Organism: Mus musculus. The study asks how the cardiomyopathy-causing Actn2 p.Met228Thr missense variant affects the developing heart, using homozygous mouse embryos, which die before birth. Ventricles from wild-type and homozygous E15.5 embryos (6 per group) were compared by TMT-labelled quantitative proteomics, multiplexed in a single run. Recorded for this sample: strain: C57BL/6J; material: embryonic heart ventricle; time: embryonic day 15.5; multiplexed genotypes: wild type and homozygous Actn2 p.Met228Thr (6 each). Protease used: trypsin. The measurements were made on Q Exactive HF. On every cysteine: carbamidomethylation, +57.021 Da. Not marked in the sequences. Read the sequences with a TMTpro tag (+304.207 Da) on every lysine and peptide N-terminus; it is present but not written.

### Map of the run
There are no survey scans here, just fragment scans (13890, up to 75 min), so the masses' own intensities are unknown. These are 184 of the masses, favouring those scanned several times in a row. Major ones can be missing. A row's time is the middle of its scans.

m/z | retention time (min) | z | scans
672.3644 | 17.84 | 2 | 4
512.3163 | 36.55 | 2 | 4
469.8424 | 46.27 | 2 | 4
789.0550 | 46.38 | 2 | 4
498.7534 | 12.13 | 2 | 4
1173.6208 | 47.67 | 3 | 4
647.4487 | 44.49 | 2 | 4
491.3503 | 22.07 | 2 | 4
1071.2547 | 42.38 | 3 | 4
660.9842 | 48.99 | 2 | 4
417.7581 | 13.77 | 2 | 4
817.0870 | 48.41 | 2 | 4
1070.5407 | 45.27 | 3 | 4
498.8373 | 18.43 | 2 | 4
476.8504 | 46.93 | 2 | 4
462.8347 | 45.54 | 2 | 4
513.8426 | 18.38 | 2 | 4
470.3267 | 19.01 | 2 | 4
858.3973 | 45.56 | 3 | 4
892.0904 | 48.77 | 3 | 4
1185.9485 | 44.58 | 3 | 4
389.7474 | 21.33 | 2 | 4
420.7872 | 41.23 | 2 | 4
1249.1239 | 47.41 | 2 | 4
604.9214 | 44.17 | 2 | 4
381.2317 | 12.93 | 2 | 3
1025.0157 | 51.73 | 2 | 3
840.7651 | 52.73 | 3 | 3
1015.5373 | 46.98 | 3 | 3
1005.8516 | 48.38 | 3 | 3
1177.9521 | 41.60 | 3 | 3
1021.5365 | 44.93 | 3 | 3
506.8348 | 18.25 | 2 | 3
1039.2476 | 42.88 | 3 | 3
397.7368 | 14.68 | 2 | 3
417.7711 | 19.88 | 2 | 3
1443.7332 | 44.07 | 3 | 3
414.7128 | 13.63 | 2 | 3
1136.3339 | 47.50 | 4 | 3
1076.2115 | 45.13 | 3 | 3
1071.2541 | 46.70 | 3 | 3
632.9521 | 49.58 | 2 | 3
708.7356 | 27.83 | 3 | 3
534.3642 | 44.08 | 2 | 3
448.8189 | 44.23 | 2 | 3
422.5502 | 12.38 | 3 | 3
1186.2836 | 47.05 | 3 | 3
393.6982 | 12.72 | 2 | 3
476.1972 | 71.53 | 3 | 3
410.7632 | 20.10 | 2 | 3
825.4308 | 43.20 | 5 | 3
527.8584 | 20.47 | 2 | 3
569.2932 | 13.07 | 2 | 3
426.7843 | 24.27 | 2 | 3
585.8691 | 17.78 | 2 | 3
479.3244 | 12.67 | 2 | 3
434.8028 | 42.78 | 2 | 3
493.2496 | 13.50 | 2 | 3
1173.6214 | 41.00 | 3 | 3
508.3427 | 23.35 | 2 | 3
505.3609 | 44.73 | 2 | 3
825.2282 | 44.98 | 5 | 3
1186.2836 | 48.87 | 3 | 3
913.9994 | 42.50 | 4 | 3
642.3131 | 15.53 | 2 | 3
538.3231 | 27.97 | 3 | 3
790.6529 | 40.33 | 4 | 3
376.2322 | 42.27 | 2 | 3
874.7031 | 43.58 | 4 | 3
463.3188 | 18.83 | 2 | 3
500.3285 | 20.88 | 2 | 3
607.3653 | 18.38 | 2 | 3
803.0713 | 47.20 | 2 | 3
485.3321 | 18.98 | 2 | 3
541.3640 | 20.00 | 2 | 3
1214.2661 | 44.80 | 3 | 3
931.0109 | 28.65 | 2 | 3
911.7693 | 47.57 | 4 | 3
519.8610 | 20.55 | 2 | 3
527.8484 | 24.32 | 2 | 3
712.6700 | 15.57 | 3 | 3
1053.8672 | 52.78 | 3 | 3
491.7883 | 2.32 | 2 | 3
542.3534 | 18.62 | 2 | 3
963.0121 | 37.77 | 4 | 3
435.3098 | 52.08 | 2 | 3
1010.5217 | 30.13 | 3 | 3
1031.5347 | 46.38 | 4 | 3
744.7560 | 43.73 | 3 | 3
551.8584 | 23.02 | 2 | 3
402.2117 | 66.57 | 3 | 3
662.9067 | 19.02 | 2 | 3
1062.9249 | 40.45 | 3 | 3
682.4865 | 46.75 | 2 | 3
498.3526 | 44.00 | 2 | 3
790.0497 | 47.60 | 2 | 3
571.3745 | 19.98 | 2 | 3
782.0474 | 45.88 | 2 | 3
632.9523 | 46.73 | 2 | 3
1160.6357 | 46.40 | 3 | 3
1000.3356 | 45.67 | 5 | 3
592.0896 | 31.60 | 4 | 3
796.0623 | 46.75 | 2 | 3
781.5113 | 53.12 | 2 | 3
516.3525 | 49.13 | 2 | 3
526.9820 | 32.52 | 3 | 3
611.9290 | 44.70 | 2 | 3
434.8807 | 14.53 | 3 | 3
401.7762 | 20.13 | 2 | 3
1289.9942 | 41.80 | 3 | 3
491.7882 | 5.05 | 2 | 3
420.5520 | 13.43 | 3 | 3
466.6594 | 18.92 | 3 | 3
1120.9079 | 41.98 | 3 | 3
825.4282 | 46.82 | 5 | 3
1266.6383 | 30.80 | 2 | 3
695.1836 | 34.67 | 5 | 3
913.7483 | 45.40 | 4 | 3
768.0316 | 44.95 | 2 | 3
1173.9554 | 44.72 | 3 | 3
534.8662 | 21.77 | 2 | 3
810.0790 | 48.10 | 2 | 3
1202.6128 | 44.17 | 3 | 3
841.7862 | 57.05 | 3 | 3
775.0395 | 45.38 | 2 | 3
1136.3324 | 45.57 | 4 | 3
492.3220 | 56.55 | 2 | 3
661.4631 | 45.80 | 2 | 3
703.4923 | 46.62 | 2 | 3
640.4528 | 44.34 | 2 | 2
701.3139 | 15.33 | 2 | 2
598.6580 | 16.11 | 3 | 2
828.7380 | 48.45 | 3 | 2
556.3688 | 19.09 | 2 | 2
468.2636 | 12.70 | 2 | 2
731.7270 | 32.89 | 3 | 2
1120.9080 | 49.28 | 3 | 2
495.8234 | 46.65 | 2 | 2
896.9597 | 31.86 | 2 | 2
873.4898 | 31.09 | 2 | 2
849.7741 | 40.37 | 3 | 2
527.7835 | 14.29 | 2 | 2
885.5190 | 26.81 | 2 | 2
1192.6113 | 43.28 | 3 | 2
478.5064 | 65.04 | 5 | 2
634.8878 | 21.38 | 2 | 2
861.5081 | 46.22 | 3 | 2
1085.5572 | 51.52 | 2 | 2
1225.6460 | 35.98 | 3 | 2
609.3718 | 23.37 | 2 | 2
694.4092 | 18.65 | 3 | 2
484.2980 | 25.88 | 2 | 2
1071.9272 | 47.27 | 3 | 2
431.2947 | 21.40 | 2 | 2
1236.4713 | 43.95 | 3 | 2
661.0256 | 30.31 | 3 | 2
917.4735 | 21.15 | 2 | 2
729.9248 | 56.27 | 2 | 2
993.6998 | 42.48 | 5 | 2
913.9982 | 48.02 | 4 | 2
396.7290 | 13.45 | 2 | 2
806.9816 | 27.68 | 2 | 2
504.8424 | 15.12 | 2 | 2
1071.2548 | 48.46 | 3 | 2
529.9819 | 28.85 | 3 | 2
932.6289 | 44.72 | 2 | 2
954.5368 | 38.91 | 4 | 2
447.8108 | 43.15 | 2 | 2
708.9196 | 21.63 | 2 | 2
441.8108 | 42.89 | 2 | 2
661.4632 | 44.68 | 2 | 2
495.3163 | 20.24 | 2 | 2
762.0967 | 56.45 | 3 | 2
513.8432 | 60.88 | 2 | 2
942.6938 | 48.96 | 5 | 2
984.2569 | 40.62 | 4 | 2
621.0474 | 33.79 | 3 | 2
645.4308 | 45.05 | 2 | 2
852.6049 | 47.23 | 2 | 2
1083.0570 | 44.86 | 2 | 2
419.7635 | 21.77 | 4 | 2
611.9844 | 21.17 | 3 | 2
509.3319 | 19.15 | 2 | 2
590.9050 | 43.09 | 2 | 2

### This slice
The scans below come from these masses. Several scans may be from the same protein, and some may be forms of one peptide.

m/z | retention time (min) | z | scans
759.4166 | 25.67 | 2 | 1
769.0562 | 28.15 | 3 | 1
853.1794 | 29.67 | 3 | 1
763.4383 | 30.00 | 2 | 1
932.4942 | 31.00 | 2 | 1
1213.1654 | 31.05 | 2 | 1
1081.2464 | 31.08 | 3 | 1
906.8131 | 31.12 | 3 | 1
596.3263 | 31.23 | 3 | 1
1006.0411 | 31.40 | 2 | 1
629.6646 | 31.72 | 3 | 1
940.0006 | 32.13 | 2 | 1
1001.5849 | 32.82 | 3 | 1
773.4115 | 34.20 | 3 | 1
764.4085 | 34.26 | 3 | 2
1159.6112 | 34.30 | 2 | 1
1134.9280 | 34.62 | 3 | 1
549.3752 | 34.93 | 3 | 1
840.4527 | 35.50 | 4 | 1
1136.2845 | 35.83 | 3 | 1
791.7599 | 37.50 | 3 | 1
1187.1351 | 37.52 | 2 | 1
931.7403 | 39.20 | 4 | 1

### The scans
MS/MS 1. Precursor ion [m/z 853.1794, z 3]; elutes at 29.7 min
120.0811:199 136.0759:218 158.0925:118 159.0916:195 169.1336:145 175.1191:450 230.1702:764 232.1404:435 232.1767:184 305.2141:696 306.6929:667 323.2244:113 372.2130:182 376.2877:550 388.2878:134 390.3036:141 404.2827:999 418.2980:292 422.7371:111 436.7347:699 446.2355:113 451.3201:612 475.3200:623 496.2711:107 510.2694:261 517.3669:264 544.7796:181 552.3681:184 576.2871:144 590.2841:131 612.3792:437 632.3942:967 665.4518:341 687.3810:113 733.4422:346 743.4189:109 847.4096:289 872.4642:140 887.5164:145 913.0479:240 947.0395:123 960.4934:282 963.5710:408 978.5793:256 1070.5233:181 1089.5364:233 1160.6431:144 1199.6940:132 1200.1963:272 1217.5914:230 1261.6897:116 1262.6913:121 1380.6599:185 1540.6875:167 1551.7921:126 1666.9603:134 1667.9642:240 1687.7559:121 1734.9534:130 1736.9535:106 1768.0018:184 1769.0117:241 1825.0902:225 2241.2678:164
Shortlist:
- VLDTPGPVLNLRPTDITK	firm
Protein: Titin (Ttn, A2ASS6)
Interpreted peaks: intact tag (305.2141) | a1 (376.2877) | b1 (404.2827) | y1 (451.3201) | b2 (517.3669) | y2 (552.3681) | b3 (632.3942) | y3 (665.4518) | b4 (733.4422) | b6 (887.5164) | y14^2 (913.0479) | b15^2 (947.0395) | y15^2 (963.5710) | y6 (978.5793) | y14 (1825.0902)

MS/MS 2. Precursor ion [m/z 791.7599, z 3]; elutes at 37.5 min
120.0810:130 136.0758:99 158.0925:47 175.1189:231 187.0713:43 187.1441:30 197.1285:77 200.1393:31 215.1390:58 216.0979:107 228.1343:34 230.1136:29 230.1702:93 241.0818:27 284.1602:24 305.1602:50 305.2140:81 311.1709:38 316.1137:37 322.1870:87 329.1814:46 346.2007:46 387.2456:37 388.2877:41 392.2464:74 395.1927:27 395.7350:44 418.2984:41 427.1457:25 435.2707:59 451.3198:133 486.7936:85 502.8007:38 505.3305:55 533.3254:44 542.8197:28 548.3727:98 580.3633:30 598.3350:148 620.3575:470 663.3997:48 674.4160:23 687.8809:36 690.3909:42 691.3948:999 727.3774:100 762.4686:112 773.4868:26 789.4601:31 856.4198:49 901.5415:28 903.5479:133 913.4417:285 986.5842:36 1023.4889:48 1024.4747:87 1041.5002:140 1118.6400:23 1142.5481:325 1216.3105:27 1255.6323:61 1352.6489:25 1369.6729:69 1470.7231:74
Shortlist:
- SLDAVITNLTQGEEYLFR	firm
Protein: Titin (Ttn, A2ASS6)
Interpreted peaks: Imm-F (120.0810) | Imm-Y (136.0758) | y1-NH3 (158.0925) | y1 (175.1189) | int DA (187.0713) | int IT-CO (187.1441) | int IT-H2O (197.1285) | int NL-CO (200.1393) | int IT (215.1390) | int TN (216.0979) | int NL (228.1343) | int TQ (230.1136) | y2-NH3 (305.1602) | intact tag (305.2140) | int ITN-H2O (311.1709) | int GEE (316.1137) | y2 (322.1870) | int ITN (329.1814) | b1 (392.2464) | y3 (435.2707) | b2 (505.3305) | y4 (598.3350) | b3 (620.3575) | a4 (663.3997) | b4 (691.3948) | y5 (727.3774) | y6 (856.4198) | b6 (903.5479) | y7 (913.4417) | b7-H2O (986.5842) | y8-H2O (1023.4889) | y8-NH3 (1024.4747) | y8 (1041.5002) | b8 (1118.6400) | y9 (1142.5481) | y10 (1255.6323) | y11-NH3 (1352.6489) | y11 (1369.6729) | y12 (1470.7231)

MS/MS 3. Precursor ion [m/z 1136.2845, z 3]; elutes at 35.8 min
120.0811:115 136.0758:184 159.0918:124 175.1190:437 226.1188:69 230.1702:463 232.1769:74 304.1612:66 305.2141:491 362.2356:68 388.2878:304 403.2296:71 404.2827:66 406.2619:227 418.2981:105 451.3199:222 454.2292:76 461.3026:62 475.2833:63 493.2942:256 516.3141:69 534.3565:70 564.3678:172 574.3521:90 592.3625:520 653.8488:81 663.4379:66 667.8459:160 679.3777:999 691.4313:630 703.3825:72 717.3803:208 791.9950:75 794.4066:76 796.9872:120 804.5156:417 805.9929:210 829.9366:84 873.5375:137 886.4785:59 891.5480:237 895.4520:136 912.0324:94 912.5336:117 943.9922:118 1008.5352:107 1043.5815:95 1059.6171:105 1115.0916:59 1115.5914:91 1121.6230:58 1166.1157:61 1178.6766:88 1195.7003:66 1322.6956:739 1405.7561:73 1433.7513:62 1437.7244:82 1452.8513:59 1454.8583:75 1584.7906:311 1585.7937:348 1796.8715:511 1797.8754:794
Shortlist:
- TSVVLSWTKPDFDGGSIITDYLVER	firm
Protein: Titin (Ttn, A2ASS6)
Interpreted peaks: Imm-F (120.0811) | Imm-Y (136.0758) | Imm-W (159.0918) | y1 (175.1190) | y2 (304.1612) | intact tag (305.2141) | y3 (403.2296) | b1 (406.2619) | b2-H2O (475.2833) | b2 (493.2942) | y4 (516.3141) | int TK (534.3565) | a3 (564.3678) | b3-H2O (574.3521) | b3 (592.3625) | a4 (663.4379) | y5 (679.3777) | b4 (691.4313) | y6 (794.4066) | b9-H2O^2 (796.9872) | b5 (804.5156) | b9^2 (805.9929) | b6-H2O (873.5375) | b6 (891.5480) | y7 (895.4520) | b11^2 (912.0324) | b11^2+i (912.5336) | y8 (1008.5352) | b7-H2O (1059.6171) | y17^2 (1115.0916) | y17^2+i (1115.5914) | y9 (1121.6230) | b8 (1178.6766) | y12 (1322.6956) | y13 (1437.7244) | y14 (1584.7906) | y14+i (1585.7937) | y16 (1796.8715) | y16+i (1797.8754)

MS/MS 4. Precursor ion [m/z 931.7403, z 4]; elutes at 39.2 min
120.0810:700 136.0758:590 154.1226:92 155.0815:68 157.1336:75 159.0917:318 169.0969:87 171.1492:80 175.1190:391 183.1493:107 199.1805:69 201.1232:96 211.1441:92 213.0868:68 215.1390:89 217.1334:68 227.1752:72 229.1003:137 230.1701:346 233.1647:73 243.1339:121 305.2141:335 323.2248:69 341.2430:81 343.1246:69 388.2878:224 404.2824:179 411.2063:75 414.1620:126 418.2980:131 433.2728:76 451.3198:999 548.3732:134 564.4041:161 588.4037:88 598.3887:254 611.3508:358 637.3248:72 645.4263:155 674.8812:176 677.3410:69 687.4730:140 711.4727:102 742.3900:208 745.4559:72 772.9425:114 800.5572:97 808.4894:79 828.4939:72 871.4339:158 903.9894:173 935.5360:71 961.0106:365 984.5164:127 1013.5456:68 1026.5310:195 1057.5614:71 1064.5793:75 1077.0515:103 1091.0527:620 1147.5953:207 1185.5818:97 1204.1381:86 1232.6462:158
Shortlist:
- TTVSLEWARPVFDGGMEIIGYIIEMCK	firm
Protein: Titin (Ttn, A2ASS6)
Interpreted peaks: Imm-F (120.0810) | Imm-Y (136.0758) | Imm-W (159.0917) | int II-CO (199.1805) | int TV (201.1232) | int LE-CO (215.1390) | int II (227.1752) | int LE (243.1339) | intact tag (305.2141) | y1 (451.3198) | y2 (611.3508) | b9^2 (674.8812) | y3 (742.3900) | b11^2 (772.9425) | y4 (871.4339) | b13^2 (903.9894) | b6 (935.5360) | b15^2 (961.0106) | y5 (984.5164) | b16^2 (1026.5310) | b17^2 (1091.0527) | b18^2 (1147.5953) | b19^2 (1204.1381) | b20^2 (1232.6462)

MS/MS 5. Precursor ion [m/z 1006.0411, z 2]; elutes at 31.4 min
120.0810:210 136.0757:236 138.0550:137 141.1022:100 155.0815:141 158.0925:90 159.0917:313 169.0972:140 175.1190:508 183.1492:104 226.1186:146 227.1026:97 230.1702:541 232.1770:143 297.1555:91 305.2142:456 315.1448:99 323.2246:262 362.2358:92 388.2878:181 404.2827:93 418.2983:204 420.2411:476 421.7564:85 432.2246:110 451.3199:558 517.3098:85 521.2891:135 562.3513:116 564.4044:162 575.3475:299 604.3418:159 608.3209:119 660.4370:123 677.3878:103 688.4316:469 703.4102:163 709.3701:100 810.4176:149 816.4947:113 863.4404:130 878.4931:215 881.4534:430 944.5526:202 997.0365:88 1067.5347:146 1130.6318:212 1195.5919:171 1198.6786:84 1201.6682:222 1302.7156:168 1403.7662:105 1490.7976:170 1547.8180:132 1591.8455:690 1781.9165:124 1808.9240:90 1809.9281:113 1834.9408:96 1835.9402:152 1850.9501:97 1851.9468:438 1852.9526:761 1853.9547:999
Shortlist:
- DTSTTAWQIVSATVAR	firm
Protein: Titin (Ttn, A2ASS6)
Interpreted peaks: y1-NH3 (158.0925) | Imm-W (159.0917) | y1 (175.1190) | intact tag (305.2142) | b1 (420.2411) | y5 (517.3098) | b2 (521.2891) | y6 (604.3418) | b3 (608.3209) | y7 (703.4102) | b4 (709.3701) | b5 (810.4176) | y8 (816.4947) | b6-H2O (863.4404) | b6 (881.4534) | y9 (944.5526) | precursor-H2O^2 (997.0365) | b7 (1067.5347) | y10 (1130.6318) | b8 (1195.5919) | y11 (1201.6682) | y12 (1302.7156) | y13 (1403.7662) | y14 (1490.7976) | y15 (1591.8455)

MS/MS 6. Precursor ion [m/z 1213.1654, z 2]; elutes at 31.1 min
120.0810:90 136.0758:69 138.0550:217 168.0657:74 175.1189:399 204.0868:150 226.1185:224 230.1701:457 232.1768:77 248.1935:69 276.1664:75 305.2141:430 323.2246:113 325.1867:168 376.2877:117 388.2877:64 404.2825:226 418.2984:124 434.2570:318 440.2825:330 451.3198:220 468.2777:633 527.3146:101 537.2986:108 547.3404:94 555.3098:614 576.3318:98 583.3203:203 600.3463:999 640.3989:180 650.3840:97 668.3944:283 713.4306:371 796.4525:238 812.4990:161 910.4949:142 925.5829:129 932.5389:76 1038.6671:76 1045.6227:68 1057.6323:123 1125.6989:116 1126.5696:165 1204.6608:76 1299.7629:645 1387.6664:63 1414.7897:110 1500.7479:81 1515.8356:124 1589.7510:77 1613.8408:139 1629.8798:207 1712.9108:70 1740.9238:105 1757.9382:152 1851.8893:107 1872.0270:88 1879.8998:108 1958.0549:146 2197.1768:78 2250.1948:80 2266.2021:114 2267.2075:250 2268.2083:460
Shortlist:
- YSIQNTDSSSLLVIPQVTR	firm
Protein: Titin (Ttn, A2ASS6)
Interpreted peaks: Imm-Y (136.0758) | y1 (175.1189) | int PQ (226.1185) | y2 (276.1664) | intact tag (305.2141) | int PQV (325.1867) | a1 (440.2825) | b1 (468.2777) | a2 (527.3146) | b2-H2O (537.2986) | b2 (555.3098) | y5-NH3 (583.3203) | y5 (600.3463) | a3 (640.3989) | y12^2 (650.3840) | b3 (668.3944) | y6 (713.4306) | b4 (796.4525) | y7 (812.4990) | b5 (910.4949) | y8 (925.5829) | y9 (1038.6671) | y10 (1125.6989) | b7 (1126.5696) | precursor-NH3^2 (1204.6608) | y12 (1299.7629) | b10 (1387.6664) | y13 (1414.7897) | b11 (1500.7479) | y14 (1515.8356) | b12 (1613.8408) | y15 (1629.8798) | b13 (1712.9108) | y16-NH3 (1740.9238) | y16 (1757.9382) | y18 (1958.0549)

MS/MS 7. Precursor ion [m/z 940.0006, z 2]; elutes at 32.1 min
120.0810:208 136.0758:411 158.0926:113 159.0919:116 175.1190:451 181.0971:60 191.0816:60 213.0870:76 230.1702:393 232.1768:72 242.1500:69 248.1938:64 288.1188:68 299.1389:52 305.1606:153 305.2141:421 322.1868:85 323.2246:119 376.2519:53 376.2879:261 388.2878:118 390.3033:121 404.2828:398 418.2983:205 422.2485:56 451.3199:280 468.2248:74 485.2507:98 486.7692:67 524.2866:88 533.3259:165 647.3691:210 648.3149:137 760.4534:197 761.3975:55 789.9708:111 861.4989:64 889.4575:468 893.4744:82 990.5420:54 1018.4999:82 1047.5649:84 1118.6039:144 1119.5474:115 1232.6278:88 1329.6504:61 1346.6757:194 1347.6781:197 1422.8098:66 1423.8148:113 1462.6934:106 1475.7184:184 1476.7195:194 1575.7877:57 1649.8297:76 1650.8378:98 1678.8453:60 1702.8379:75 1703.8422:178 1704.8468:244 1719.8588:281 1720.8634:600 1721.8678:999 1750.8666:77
Shortlist:
- VENLTEGAIYYFR	firm
Protein: Titin (Ttn, A2ASS6)
Interpreted peaks: Imm-F (120.0810) | Imm-Y (136.0758) | y1-NH3 (158.0926) | y1 (175.1190) | int GAI (242.1500) | int TEG (288.1188) | y2-NH3 (305.1606) | intact tag (305.2141) | y2 (322.1868) | a1 (376.2879) | b1 (404.2828) | y3-NH3 (468.2248) | y3 (485.2507) | b2 (533.3259) | b3 (647.3691) | y4 (648.3149) | b4 (760.4534) | y5 (761.3975) | b5 (861.4989) | y7 (889.4575) | b6 (990.5420) | y8 (1018.4999) | b7 (1047.5649) | b8 (1118.6039) | y9 (1119.5474) | y10 (1232.6278) | y11-NH3 (1329.6504) | y11 (1346.6757) | y11+i (1347.6781) | y12 (1475.7184) | y12+i (1476.7195)

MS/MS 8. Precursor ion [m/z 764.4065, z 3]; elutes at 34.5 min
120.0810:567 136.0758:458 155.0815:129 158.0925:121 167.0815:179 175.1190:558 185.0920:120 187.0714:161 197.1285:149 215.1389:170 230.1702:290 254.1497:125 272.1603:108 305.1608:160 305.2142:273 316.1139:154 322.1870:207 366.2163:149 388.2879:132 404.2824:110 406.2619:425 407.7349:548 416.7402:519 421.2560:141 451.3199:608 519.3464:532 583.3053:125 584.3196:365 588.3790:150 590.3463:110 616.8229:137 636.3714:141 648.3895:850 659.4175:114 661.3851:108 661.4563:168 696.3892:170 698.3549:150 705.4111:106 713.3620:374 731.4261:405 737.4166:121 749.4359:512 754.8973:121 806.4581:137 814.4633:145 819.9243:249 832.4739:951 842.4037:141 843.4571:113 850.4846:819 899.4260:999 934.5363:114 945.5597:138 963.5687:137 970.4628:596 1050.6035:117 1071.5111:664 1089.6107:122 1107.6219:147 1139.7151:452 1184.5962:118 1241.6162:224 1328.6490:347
Shortlist:
- TLETTISGLTAGEEYVFR	firm
Protein: Titin (Ttn, A2ASS6)
Interpreted peaks: Imm-F (120.0810) | Imm-Y (136.0758) | y1-NH3 (158.0925) | y1 (175.1190) | int GE (187.0714) | int TI-H2O (197.1285) | int TI (215.1389) | int GLT-H2O (254.1497) | int GLT (272.1603) | y2-NH3 (305.1608) | intact tag (305.2142) | int GEE (316.1139) | y2 (322.1870) | b1 (406.2619) | y3 (421.2560) | b2 (519.3464) | y4 (584.3196) | b3 (648.3895) | y5 (713.3620) | b4-H2O (731.4261) | b4 (749.4359) | b5-H2O (832.4739) | y6 (842.4037) | b5 (850.4846) | y7 (899.4260) | b6-H2O (945.5597) | b6 (963.5687) | y8 (970.4628) | b7 (1050.6035) | y9 (1071.5111) | b8-H2O (1089.6107) | b8 (1107.6219) | y10 (1184.5962) | y11 (1241.6162) | y12 (1328.6490)

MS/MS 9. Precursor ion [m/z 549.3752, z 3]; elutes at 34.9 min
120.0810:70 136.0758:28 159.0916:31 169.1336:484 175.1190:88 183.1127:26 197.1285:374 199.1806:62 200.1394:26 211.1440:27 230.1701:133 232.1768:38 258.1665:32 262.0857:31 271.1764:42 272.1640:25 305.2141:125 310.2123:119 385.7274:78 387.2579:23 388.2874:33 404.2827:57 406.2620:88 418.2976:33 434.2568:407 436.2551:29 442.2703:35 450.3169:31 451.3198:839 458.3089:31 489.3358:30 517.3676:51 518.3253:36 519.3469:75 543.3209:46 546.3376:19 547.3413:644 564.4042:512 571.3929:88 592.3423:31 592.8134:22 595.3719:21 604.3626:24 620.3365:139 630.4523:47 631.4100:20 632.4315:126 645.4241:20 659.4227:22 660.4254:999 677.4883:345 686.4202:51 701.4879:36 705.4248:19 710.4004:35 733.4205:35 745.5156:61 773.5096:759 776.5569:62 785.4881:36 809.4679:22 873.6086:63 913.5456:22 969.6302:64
Shortlist:
- ELLLPVLIK	firm
Protein: Titin (Ttn, A2ASS6)
Interpreted peaks: int PV-CO (169.1336) | int PV (197.1285) | int LP (211.1440) | intact tag (305.2141) | int LPV (310.2123) | a1 (406.2620) | b1 (434.2568) | y1 (451.3198) | a2 (519.3469) | b2 (547.3413) | y2 (564.4042) | a3 (632.4315) | b3 (660.4254) | y3 (677.4883) | a4 (745.5156) | b4 (773.5096) | y4 (776.5569) | y5 (873.6086) | b6 (969.6302)

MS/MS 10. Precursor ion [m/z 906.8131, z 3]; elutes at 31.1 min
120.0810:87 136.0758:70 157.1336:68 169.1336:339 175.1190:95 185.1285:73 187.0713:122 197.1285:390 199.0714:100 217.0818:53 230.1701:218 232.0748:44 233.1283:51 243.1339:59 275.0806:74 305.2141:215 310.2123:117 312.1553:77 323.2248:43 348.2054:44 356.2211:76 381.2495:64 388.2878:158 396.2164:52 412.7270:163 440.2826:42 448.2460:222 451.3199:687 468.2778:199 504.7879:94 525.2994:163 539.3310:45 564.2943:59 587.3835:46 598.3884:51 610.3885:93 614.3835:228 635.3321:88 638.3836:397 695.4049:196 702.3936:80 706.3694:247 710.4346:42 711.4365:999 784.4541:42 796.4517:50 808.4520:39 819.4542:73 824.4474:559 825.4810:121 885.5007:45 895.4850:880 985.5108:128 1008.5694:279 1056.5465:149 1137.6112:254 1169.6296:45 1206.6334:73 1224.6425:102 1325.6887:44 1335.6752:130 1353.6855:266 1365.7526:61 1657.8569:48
Shortlist:
- YGIGEALESEPVIACNPYK	firm
Protein: Titin (Ttn, A2ASS6)
Interpreted peaks: Imm-Y (136.0758) | int AL-CO (157.1336) | int PV-CO (169.1336) | int AL (185.1285) | int GE (187.0713) | int PV (197.1285) | int ES-H2O (199.0714) | int ES (217.0818) | int AC (232.0748) | int LE (243.1339) | int CN (275.0806) | intact tag (305.2141) | int PVI (310.2123) | y3^2 (356.2211) | int PVIA (381.2495) | a1 (440.2826) | y1 (451.3199) | b1 (468.2778) | b2 (525.2994) | a3 (610.3885) | y2 (614.3835) | b3 (638.3836) | b4 (695.4049) | y3 (711.4365) | a5 (796.4517) | y4-NH3 (808.4520) | b5 (824.4474) | y4 (825.4810) | b6 (895.4850) | y5 (985.5108) | b7 (1008.5694) | y6 (1056.5465) | b8 (1137.6112) | y7 (1169.6296) | b9-H2O (1206.6334) | b9 (1224.6425) | a10 (1325.6887) | b10-H2O (1335.6752) | b10 (1353.6855) | y9 (1365.7526)
Apparently also in the isolation window: SGDAAIVDM[+15.9949]VPGKPMCVESFSDYPPLGR (4+, m/z 905.71): y1 (175.1190) | y5 (539.3310) | b3 (564.2943) | b4 (635.3321) | y6 (702.3936) | b5 (706.3694) | b6 (819.4542)

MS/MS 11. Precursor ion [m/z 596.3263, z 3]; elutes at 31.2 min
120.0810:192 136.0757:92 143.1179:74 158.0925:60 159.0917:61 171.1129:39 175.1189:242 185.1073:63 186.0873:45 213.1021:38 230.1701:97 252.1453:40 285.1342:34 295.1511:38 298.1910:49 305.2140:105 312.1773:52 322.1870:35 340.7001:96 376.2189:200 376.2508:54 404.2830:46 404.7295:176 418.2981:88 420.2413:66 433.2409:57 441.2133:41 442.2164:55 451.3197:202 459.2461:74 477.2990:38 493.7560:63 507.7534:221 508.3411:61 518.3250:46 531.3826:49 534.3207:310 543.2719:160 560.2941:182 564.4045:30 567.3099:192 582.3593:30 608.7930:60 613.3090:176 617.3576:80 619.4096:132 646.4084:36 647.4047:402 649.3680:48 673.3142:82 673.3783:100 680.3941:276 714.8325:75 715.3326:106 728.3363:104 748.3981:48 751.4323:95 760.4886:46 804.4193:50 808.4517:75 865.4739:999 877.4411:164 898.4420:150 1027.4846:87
Shortlist:
- ATGLIEGLDYQFR	firm
Protein: Titin (Ttn, A2ASS6)
Interpreted peaks: Imm-F (120.0810) | Imm-Y (136.0757) | y1-NH3 (158.0925) | y1 (175.1189) | intact tag (305.2140) | y2 (322.1870) | b1 (376.2508) | y7-NH3^2 (441.2133) | b2 (477.2990) | b3 (534.3207) | y4 (613.3090) | a4 (619.4096) | b4 (647.4047) | y5 (728.3363) | b5 (760.4886) | y7 (898.4420) | y8 (1027.4846)

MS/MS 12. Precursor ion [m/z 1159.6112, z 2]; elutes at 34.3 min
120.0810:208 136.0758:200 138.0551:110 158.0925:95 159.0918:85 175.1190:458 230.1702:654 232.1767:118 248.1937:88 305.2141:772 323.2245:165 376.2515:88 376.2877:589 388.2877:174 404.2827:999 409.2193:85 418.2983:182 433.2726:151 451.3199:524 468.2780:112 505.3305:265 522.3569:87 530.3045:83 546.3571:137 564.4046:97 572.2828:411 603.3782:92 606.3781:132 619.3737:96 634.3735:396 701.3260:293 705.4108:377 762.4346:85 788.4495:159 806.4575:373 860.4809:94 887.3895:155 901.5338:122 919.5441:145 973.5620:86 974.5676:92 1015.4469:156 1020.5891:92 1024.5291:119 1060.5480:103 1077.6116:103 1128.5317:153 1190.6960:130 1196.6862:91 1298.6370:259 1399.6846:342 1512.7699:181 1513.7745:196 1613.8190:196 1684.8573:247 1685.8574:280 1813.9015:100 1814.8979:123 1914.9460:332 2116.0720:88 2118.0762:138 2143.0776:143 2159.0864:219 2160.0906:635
Shortlist:
- VTEATITGLIQGEEYSFR	firm
Protein: Titin (Ttn, A2ASS6)
Interpreted peaks: Imm-F (120.0810) | Imm-Y (136.0758) | y1-NH3 (158.0925) | y1 (175.1190) | intact tag (305.2141) | a1 (376.2877) | b1 (404.2827) | y3 (409.2193) | b2 (505.3305) | y4 (572.2828) | a3 (606.3781) | b3 (634.3735) | y5 (701.3260) | b4 (705.4108) | b5-H2O (788.4495) | b5 (806.4575) | y7 (887.3895) | b6-H2O (901.5338) | b6 (919.5441) | y8 (1015.4469) | b7 (1020.5891) | b8 (1077.6116) | y9 (1128.5317) | b9 (1190.6960) | y11 (1298.6370) | y12 (1399.6846) | y13 (1512.7699) | y13+i (1513.7745) | y14 (1613.8190) | y15 (1684.8573) | y15+i (1685.8574) | y16 (1813.9015) | y16+i (1814.8979) | y17 (1914.9460)

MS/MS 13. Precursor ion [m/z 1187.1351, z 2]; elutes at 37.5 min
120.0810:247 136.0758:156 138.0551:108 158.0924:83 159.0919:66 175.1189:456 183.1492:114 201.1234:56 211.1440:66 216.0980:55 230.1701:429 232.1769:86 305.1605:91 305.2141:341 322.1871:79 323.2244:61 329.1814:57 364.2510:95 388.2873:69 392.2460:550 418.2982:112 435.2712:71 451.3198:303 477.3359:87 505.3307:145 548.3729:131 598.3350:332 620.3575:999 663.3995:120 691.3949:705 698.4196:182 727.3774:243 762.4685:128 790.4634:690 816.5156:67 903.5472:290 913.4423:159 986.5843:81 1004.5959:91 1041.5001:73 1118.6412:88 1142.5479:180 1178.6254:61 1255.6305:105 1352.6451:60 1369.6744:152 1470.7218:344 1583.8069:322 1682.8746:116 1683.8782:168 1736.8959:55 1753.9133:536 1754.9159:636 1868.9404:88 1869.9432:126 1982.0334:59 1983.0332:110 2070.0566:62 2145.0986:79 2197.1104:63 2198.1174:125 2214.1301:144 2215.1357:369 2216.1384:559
The same neutral mass as scan 2, at another charge and at about the same time. Recurring here: that scan's y4, y5, y7, y8, y9, y10, y11 and y12.
Shortlist:
- SLDAVITNLTQGEEYLFR	firm
Protein: Titin (Ttn, A2ASS6)
Interpreted peaks: Imm-F (120.0810) | Imm-Y (136.0758) | y1-NH3 (158.0924) | y1 (175.1189) | int TN (216.0980) | y2-NH3 (305.1605) | intact tag (305.2141) | y2 (322.1871) | int ITN (329.1814) | a1 (364.2510) | b1 (392.2460) | y3 (435.2712) | a2 (477.3359) | b2 (505.3307) | y4 (598.3350) | b3 (620.3575) | a4 (663.3995) | b4 (691.3949) | y5 (727.3774) | a5 (762.4685) | b5 (790.4634) | b6 (903.5472) | y7 (913.4423) | b7-H2O (986.5843) | b7 (1004.5959) | y8 (1041.5001) | b8 (1118.6412) | y9 (1142.5479) | precursor-NH3^2 (1178.6254) | y10 (1255.6305) | y11-NH3 (1352.6451) | y11 (1369.6744) | y12 (1470.7218) | y13 (1583.8069) | y14 (1682.8746) | y14+i (1683.8782) | y15-NH3 (1736.8959) | y15 (1753.9133) | y15+i (1754.9159) | y16 (1868.9404) | y16+i (1869.9432) | y17 (1982.0334) | y17+i (1983.0332)

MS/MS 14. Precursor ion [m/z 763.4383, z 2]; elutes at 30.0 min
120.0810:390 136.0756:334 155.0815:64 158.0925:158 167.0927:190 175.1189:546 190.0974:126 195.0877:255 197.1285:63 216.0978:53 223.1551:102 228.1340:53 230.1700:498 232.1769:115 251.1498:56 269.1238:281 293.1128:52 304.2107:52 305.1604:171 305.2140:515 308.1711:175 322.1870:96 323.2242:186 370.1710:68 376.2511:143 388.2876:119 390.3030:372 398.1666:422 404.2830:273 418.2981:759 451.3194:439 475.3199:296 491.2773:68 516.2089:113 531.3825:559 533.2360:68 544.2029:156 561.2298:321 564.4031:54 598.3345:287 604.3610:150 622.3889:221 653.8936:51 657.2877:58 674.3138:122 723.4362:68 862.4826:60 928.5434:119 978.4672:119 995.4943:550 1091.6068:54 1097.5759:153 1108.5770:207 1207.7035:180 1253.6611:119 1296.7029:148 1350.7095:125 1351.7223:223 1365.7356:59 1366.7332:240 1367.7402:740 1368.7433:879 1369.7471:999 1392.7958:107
Shortlist:
- LLPGNEYIFR	firm
Protein: Titin (Ttn, A2ASS6)
Interpreted peaks: Imm-F (120.0810) | Imm-Y (136.0756) | y1-NH3 (158.0925) | y1 (175.1189) | int PGN (269.1238) | y2-NH3 (305.1604) | intact tag (305.2140) | y2 (322.1870) | a1 (390.3030) | int PGNE (398.1666) | b1 (418.2981) | b2 (531.3825) | int PGNEY (561.2298) | y4 (598.3345) | int PGNEYI (674.3138) | b6 (928.5434) | y8-NH3 (978.4672) | y8 (995.4943) | b7 (1091.6068) | y9 (1108.5770)

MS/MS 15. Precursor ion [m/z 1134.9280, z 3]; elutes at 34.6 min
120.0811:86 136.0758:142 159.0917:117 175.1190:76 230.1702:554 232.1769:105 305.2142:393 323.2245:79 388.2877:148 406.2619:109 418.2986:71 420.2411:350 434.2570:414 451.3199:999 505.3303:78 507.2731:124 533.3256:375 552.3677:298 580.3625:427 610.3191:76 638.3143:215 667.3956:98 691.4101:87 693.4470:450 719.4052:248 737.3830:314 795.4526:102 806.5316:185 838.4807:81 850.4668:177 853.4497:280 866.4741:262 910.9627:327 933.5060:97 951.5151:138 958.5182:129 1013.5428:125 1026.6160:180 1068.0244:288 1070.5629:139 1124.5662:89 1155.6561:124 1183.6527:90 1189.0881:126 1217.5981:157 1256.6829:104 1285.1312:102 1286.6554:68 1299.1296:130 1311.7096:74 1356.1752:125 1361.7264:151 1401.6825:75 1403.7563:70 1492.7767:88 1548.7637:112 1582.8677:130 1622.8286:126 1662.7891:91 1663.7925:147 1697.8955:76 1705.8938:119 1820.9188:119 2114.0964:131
Shortlist:
- DSMVLTWTRPVDDGGAEIEGYILEK	firm
Protein: Titin (Ttn, A2ASS6)
Interpreted peaks: Imm-Y (136.0758) | Imm-W (159.0917) | intact tag (305.2142) | b1 (420.2411) | y1 (451.3199) | b2 (507.2731) | y2 (580.3625) | a3 (610.3191) | b3 (638.3143) | y3 (693.4470) | b4 (737.3830) | y4 (806.5316) | b5 (850.4668) | b12^2 (853.4497) | b13^2 (910.9627) | b6-H2O (933.5060) | b6 (951.5151) | y6 (1026.6160) | b17^2 (1068.0244) | b18^2 (1124.5662) | y7 (1155.6561) | b19^2 (1189.0881) | b20^2 (1217.5981) | b21^2 (1299.1296) | y12 (1582.8677) | y13 (1697.8955) | b12 (1705.8938) | b13 (1820.9188)
Apparently also in the isolation window: EVWFFGLQYQDTK (2+, m/z 1135.11): b2 (533.3256) | y2 (552.3677) | y3 (667.3956) | b3 (719.4052) | y4 (795.4526) | b4 (866.4741) | y5 (958.5182) | b5 (1013.5428) | b6 (1070.5629) | b7 (1183.6527) | y8 (1256.6829) | b8 (1311.7096) | y9 (1403.7563)

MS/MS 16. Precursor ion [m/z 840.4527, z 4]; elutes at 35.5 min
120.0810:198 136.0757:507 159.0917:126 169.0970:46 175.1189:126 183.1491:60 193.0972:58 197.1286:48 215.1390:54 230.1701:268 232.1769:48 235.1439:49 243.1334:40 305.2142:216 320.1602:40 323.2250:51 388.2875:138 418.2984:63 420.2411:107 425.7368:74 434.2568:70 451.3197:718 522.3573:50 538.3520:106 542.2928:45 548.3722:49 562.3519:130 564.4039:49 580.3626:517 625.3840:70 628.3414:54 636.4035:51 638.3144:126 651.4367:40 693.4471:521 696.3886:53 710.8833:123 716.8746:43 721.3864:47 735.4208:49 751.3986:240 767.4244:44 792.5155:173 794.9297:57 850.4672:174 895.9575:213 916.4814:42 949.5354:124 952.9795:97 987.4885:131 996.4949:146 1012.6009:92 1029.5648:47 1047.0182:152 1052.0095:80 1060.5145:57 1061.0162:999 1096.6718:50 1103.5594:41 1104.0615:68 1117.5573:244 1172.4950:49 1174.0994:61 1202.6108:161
Shortlist:
- DSMIVVWERPASDGGSEILGYVLEK	firm
Protein: Titin (Ttn, A2ASS6)
Interpreted peaks: Imm-Y (136.0757) | Imm-W (159.0917) | int PA (169.0970) | int EI-CO (215.1390) | int EI (243.1334) | intact tag (305.2142) | int GYV (320.1602) | b1 (420.2411) | y1 (451.3197) | y2-H2O (562.3519) | y2 (580.3626) | b3 (638.3144) | y3 (693.4471) | b9^2 (710.8833) | b4 (751.3986) | y4 (792.5155) | b11^2 (794.9297) | b5 (850.4672) | b13^2 (895.9575) | b6 (949.5354) | b15^2 (952.9795) | b16-H2O^2 (987.4885) | b16^2 (996.4949) | y6 (1012.6009) | b17-H2O^2 (1052.0095) | b17^2 (1061.0162) | b18^2 (1117.5573) | b19^2 (1174.0994) | b20^2 (1202.6108)

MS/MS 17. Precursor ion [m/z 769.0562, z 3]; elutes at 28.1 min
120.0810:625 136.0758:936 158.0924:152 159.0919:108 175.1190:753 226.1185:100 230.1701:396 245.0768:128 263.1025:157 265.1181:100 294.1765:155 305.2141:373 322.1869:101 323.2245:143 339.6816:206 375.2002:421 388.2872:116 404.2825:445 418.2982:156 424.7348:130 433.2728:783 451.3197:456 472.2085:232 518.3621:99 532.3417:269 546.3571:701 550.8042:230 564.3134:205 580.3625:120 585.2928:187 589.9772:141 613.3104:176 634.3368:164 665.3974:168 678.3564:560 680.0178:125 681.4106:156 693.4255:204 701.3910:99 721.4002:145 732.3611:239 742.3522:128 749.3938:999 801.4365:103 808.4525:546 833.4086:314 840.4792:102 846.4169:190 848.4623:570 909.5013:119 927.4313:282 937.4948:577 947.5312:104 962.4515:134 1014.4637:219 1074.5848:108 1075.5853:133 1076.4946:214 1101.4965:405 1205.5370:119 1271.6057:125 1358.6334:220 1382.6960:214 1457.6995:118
Shortlist:
- VCNAVVSGLSSGQEYQFR	firm
Protein: Titin (Ttn, A2ASS6)
Interpreted peaks: Imm-F (120.0810) | Imm-Y (136.0758) | y1-NH3 (158.0924) | y1 (175.1190) | intact tag (305.2141) | y2 (322.1869) | b1 (404.2825) | b2 (564.3134) | y4 (613.3104) | b3 (678.3564) | a4 (721.4002) | b4-NH3 (732.3611) | y5 (742.3522) | b4 (749.3938) | b5 (848.4623) | y7 (927.4313) | b6 (947.5312) | y8 (1014.4637) | y9 (1101.4965) | y11 (1271.6057) | y12 (1358.6334) | y13 (1457.6995)

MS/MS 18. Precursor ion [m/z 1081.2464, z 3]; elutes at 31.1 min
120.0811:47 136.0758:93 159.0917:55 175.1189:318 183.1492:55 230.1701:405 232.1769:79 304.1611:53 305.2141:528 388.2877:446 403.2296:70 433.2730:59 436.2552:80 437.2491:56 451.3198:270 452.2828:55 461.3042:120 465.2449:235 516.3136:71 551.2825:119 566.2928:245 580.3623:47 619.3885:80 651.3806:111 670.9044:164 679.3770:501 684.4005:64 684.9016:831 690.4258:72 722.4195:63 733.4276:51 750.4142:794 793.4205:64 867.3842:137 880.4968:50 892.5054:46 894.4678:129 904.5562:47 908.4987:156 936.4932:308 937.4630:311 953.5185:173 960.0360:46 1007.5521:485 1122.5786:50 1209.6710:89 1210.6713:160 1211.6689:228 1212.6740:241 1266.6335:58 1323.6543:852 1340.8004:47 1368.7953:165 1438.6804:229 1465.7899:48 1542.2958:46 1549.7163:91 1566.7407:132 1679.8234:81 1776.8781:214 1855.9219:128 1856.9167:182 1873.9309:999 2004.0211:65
Shortlist:
- CTLAWKPPLQDGGSDITNYIVER	firm
Protein: Titin (Ttn, A2ASS6)
Interpreted peaks: Imm-Y (136.0758) | Imm-W (159.0917) | y1 (175.1189) | y2 (304.1611) | intact tag (305.2141) | y3 (403.2296) | int PPLQ (436.2552) | a1 (437.2491) | b1 (465.2449) | y4 (516.3136) | int PPLQD (551.2825) | b2 (566.2928) | int WK (619.3885) | a3 (651.3806) | b3 (679.3770) | b6^2 (684.9016) | int AWK (690.4258) | a4 (722.4195) | b7^2 (733.4276) | b4 (750.4142) | y6 (793.4205) | y7 (894.4678) | a5 (908.4987) | b5 (936.4932) | y17^2 (937.4630) | b11^2 (960.0360) | y8 (1007.5521) | y9 (1122.5786) | y11 (1266.6335) | y12 (1323.6543) | a6 (1340.8004) | b6 (1368.7953) | y13 (1438.6804) | y14-NH3 (1549.7163) | y14 (1566.7407) | y15 (1679.8234) | y16 (1776.8781) | y17-H2O (1855.9219) | y17-NH3 (1856.9167) | y17 (1873.9309)

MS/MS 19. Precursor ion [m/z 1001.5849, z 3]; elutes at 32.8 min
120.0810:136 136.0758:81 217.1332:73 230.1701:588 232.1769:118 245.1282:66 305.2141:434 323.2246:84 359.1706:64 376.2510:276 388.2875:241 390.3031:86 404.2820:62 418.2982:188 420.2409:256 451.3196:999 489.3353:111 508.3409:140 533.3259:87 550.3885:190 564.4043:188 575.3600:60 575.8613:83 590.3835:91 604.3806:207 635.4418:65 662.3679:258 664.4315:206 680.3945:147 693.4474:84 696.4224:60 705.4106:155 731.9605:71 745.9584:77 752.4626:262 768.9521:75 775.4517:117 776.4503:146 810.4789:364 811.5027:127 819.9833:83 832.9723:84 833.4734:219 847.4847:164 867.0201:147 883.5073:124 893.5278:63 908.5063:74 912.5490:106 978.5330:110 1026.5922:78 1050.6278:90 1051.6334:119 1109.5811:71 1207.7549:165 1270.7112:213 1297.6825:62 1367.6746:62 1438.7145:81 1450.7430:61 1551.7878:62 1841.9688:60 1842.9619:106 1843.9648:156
Shortlist:
- DIEIKPSVELPFNTFNVK	firm
Protein: Titin (Ttn, A2ASS6)
Interpreted peaks: Imm-F (120.0810) | intact tag (305.2141) | int PFN (359.1706) | b1 (420.2409) | y1 (451.3196) | b2 (533.3259) | y2 (550.3885) | b5^2 (604.3806) | b3 (662.3679) | y3 (664.4315) | b7^2 (696.4224) | b8^2 (745.9584) | b4 (775.4517) | b9^2 (810.4789) | y4 (811.5027) | b10^2 (867.0201) | y5 (912.5490) | y6 (1026.5922) | b5 (1207.7549) | y8 (1270.7112)
Apparently also in the isolation window: AITDAAMMAEELK (2+, m/z 1001.55): b2 (489.3353) | y2 (564.4043) | b3 (590.3835) | y3 (693.4474) | b4 (705.4106) | b5 (776.4503) | b6 (847.4847) | y5 (893.5278) | y9 (1297.6825)

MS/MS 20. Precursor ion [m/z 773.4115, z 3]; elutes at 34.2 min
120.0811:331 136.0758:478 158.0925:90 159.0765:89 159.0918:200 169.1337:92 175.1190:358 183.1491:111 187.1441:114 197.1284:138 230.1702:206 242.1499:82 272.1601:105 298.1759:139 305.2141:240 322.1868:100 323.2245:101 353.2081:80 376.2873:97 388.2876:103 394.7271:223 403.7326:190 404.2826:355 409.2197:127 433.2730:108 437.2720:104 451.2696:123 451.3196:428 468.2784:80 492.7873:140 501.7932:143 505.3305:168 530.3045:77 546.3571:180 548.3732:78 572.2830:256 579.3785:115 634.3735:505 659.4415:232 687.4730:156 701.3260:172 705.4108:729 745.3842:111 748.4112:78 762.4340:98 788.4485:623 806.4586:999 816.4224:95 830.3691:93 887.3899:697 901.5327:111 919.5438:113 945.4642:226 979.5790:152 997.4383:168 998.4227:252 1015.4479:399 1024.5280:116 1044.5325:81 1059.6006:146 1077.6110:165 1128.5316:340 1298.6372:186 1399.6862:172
Same neutral mass as scan 12, at another charge and at about the same time. The peaks in common include that scan's y3, y4, y5, y7, y8, y9, y11 and y12.
Shortlist:
- VTEATITGLIQGEEYSFR	firm
Protein: Titin (Ttn, A2ASS6)
Interpreted peaks: Imm-F (120.0811) | Imm-Y (136.0758) | y1-NH3 (158.0925) | int TG (159.0765) | y1 (175.1190) | int IQ (242.1499) | int ITG (272.1601) | intact tag (305.2141) | y2 (322.1868) | a1 (376.2873) | b1 (404.2826) | y3 (409.2197) | b2 (505.3305) | y4 (572.2830) | b3 (634.3735) | y5 (701.3260) | b4 (705.4108) | b5-H2O (788.4485) | b5 (806.4586) | y6 (830.3691) | y7 (887.3899) | b6-H2O (901.5327) | b6 (919.5438) | y8-H2O (997.4383) | y8-NH3 (998.4227) | y8 (1015.4479) | b8-H2O (1059.6006) | b8 (1077.6110) | y9 (1128.5316) | y11 (1298.6372) | y12 (1399.6862)

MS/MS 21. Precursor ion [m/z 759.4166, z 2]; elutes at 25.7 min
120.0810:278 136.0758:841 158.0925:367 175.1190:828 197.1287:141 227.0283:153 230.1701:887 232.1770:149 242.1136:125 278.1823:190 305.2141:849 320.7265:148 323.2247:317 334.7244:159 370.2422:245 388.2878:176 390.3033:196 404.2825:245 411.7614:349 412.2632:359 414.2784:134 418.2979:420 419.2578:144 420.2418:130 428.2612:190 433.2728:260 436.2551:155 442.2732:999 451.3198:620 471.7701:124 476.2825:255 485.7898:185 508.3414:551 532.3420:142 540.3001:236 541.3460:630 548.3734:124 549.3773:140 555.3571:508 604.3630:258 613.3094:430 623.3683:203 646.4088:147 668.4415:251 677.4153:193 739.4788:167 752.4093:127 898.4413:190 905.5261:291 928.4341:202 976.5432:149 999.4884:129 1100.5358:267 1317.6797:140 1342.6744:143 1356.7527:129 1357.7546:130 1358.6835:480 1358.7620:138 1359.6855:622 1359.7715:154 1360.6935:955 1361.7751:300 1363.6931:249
Shortlist:
- LTTGVEYQFR	firm
Protein: Titin (Ttn, A2ASS6)
Interpreted peaks: Imm-F (120.0810) | Imm-Y (136.0758) | y1-NH3 (158.0925) | y1 (175.1190) | intact tag (305.2141) | a1 (390.3033) | b1 (418.2979) | y4 (613.3094) | b4 (677.4153) | y7 (898.4413) | b6 (905.5261) | y8 (999.4884) | y9 (1100.5358)

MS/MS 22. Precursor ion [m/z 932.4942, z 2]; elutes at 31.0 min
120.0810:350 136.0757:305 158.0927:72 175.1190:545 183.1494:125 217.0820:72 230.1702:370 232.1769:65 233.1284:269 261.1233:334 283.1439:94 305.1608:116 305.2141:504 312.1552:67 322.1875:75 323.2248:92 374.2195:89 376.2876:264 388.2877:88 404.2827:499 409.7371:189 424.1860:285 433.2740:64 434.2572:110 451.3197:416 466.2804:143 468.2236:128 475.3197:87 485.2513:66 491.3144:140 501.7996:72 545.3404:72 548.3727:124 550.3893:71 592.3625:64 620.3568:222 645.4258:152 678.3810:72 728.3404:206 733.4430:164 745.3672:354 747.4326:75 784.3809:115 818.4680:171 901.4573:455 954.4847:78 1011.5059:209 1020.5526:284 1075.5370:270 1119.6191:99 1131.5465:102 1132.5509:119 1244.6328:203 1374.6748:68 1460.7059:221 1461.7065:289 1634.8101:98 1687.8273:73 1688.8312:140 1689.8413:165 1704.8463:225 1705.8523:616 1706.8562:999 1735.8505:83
Shortlist:
- VSELTEGVPYYFR	firm
Protein: Titin (Ttn, A2ASS6)
Interpreted peaks: Imm-F (120.0810) | Imm-Y (136.0757) | y1-NH3 (158.0927) | y1 (175.1190) | y2-NH3 (305.1608) | intact tag (305.2141) | y2 (322.1875) | a1 (376.2876) | b1 (404.2827) | int PYY (424.1860) | y3-NH3 (468.2236) | y3 (485.2513) | b2 (491.3144) | a3 (592.3625) | b3 (620.3568) | y5-NH3 (728.3404) | b4 (733.4430) | y5 (745.3672) | y7 (901.4573) | b7 (1020.5526) | b8 (1119.6191) | y9 (1131.5465) | y9+i (1132.5509) | y10 (1244.6328) | y12 (1460.7059) | y12+i (1461.7065)

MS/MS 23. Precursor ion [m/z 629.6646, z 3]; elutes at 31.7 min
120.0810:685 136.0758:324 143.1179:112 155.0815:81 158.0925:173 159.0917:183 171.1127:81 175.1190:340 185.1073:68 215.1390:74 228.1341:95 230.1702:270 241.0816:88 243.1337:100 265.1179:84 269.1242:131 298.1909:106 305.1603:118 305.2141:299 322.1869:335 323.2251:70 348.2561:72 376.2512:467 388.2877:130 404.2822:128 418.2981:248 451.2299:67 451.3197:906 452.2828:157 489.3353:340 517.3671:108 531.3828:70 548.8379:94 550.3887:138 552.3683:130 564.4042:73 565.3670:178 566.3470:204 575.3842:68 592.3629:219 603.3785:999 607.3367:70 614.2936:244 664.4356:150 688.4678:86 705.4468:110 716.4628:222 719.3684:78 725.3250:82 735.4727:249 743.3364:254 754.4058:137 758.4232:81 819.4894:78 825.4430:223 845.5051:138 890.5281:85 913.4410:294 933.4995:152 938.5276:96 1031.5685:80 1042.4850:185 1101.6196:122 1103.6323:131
Shortlist:
- ALNLEEGIEYEFR	firm
Protein: Titin (Ttn, A2ASS6)
Interpreted peaks: Imm-F (120.0810) | Imm-Y (136.0758) | int GI-CO (143.1179) | y1-NH3 (158.0925) | int GI (171.1127) | y1 (175.1190) | int LE-CO (215.1390) | int LN (228.1341) | int LE (243.1337) | y2-NH3 (305.1603) | intact tag (305.2141) | y2 (322.1869) | a1 (348.2561) | b1 (376.2512) | y3 (451.2299) | b2 (489.3353) | a3 (575.3842) | b3 (603.3785) | y4 (614.2936) | a4 (688.4678) | b4 (716.4628) | y5-H2O (725.3250) | y5 (743.3364) | b5 (845.5051) | y7 (913.4410) | b7 (1031.5685) | y8 (1042.4850)

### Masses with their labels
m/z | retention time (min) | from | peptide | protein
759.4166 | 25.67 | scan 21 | LTTGVEYQFR | Ttn
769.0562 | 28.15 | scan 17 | VCNAVVSGLSSGQEYQFR | Ttn
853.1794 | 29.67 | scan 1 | VLDTPGPVLNLRPTDITK | Ttn
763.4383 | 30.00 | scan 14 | LLPGNEYIFR | Ttn
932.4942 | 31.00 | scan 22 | VSELTEGVPYYFR | Ttn
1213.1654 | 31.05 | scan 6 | YSIQNTDSSSLLVIPQVTR | Ttn
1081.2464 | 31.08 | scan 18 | CTLAWKPPLQDGGSDITNYIVER | Ttn
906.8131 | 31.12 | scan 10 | YGIGEALESEPVIACNPYK | Ttn
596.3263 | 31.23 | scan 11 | ATGLIEGLDYQFR | Ttn
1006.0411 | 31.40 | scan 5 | DTSTTAWQIVSATVAR | Ttn
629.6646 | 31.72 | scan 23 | ALNLEEGIEYEFR | Ttn
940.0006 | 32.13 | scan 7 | VENLTEGAIYYFR | Ttn
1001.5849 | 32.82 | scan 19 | DIEIKPSVELPFNTFNVK | Ttn
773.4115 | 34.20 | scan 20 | VTEATITGLIQGEEYSFR | Ttn
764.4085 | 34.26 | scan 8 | TLETTISGLTAGEEYVFR | Ttn
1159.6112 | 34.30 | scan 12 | VTEATITGLIQGEEYSFR | Ttn
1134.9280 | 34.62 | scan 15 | DSMVLTWTRPVDDGGAEIEGYILEK | Ttn
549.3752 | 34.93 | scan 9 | ELLLPVLIK | Ttn
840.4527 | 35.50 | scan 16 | DSMIVVWERPASDGGSEILGYVLEK | Ttn
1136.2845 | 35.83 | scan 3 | TSVVLSWTKPDFDGGSIITDYLVER | Ttn
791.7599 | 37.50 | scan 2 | SLDAVITNLTQGEEYLFR | Ttn
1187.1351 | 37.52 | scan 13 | SLDAVITNLTQGEEYLFR | Ttn
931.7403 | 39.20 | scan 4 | TTVSLEWARPVFDGGMEIIGYIIEMCK | Ttn

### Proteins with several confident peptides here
- Scans 1, 2, 3, 4, 5, 6, 7, 8, 9, 10, 11, 12, 13, 14, 15, 16, 17, 18, 19, 20, 21, 22 and 23: 21 peptides of Titin (Ttn, A2ASS6). These scans cover residues 22653-22670, 23012-23021, 23892-23909, 24071-24086, 24443-24465, 24540-24564, 24974-24991, 25273-25285, 25965-25977, 26056-26073, 26655-26664, 26671-26689, 26705-26729, 27139-27156, 27179-27196, 28249-28257, 29107-29125, 29266-29290, 29607-29619, 30057-30083 and 30298-30310 of its 35213 residues.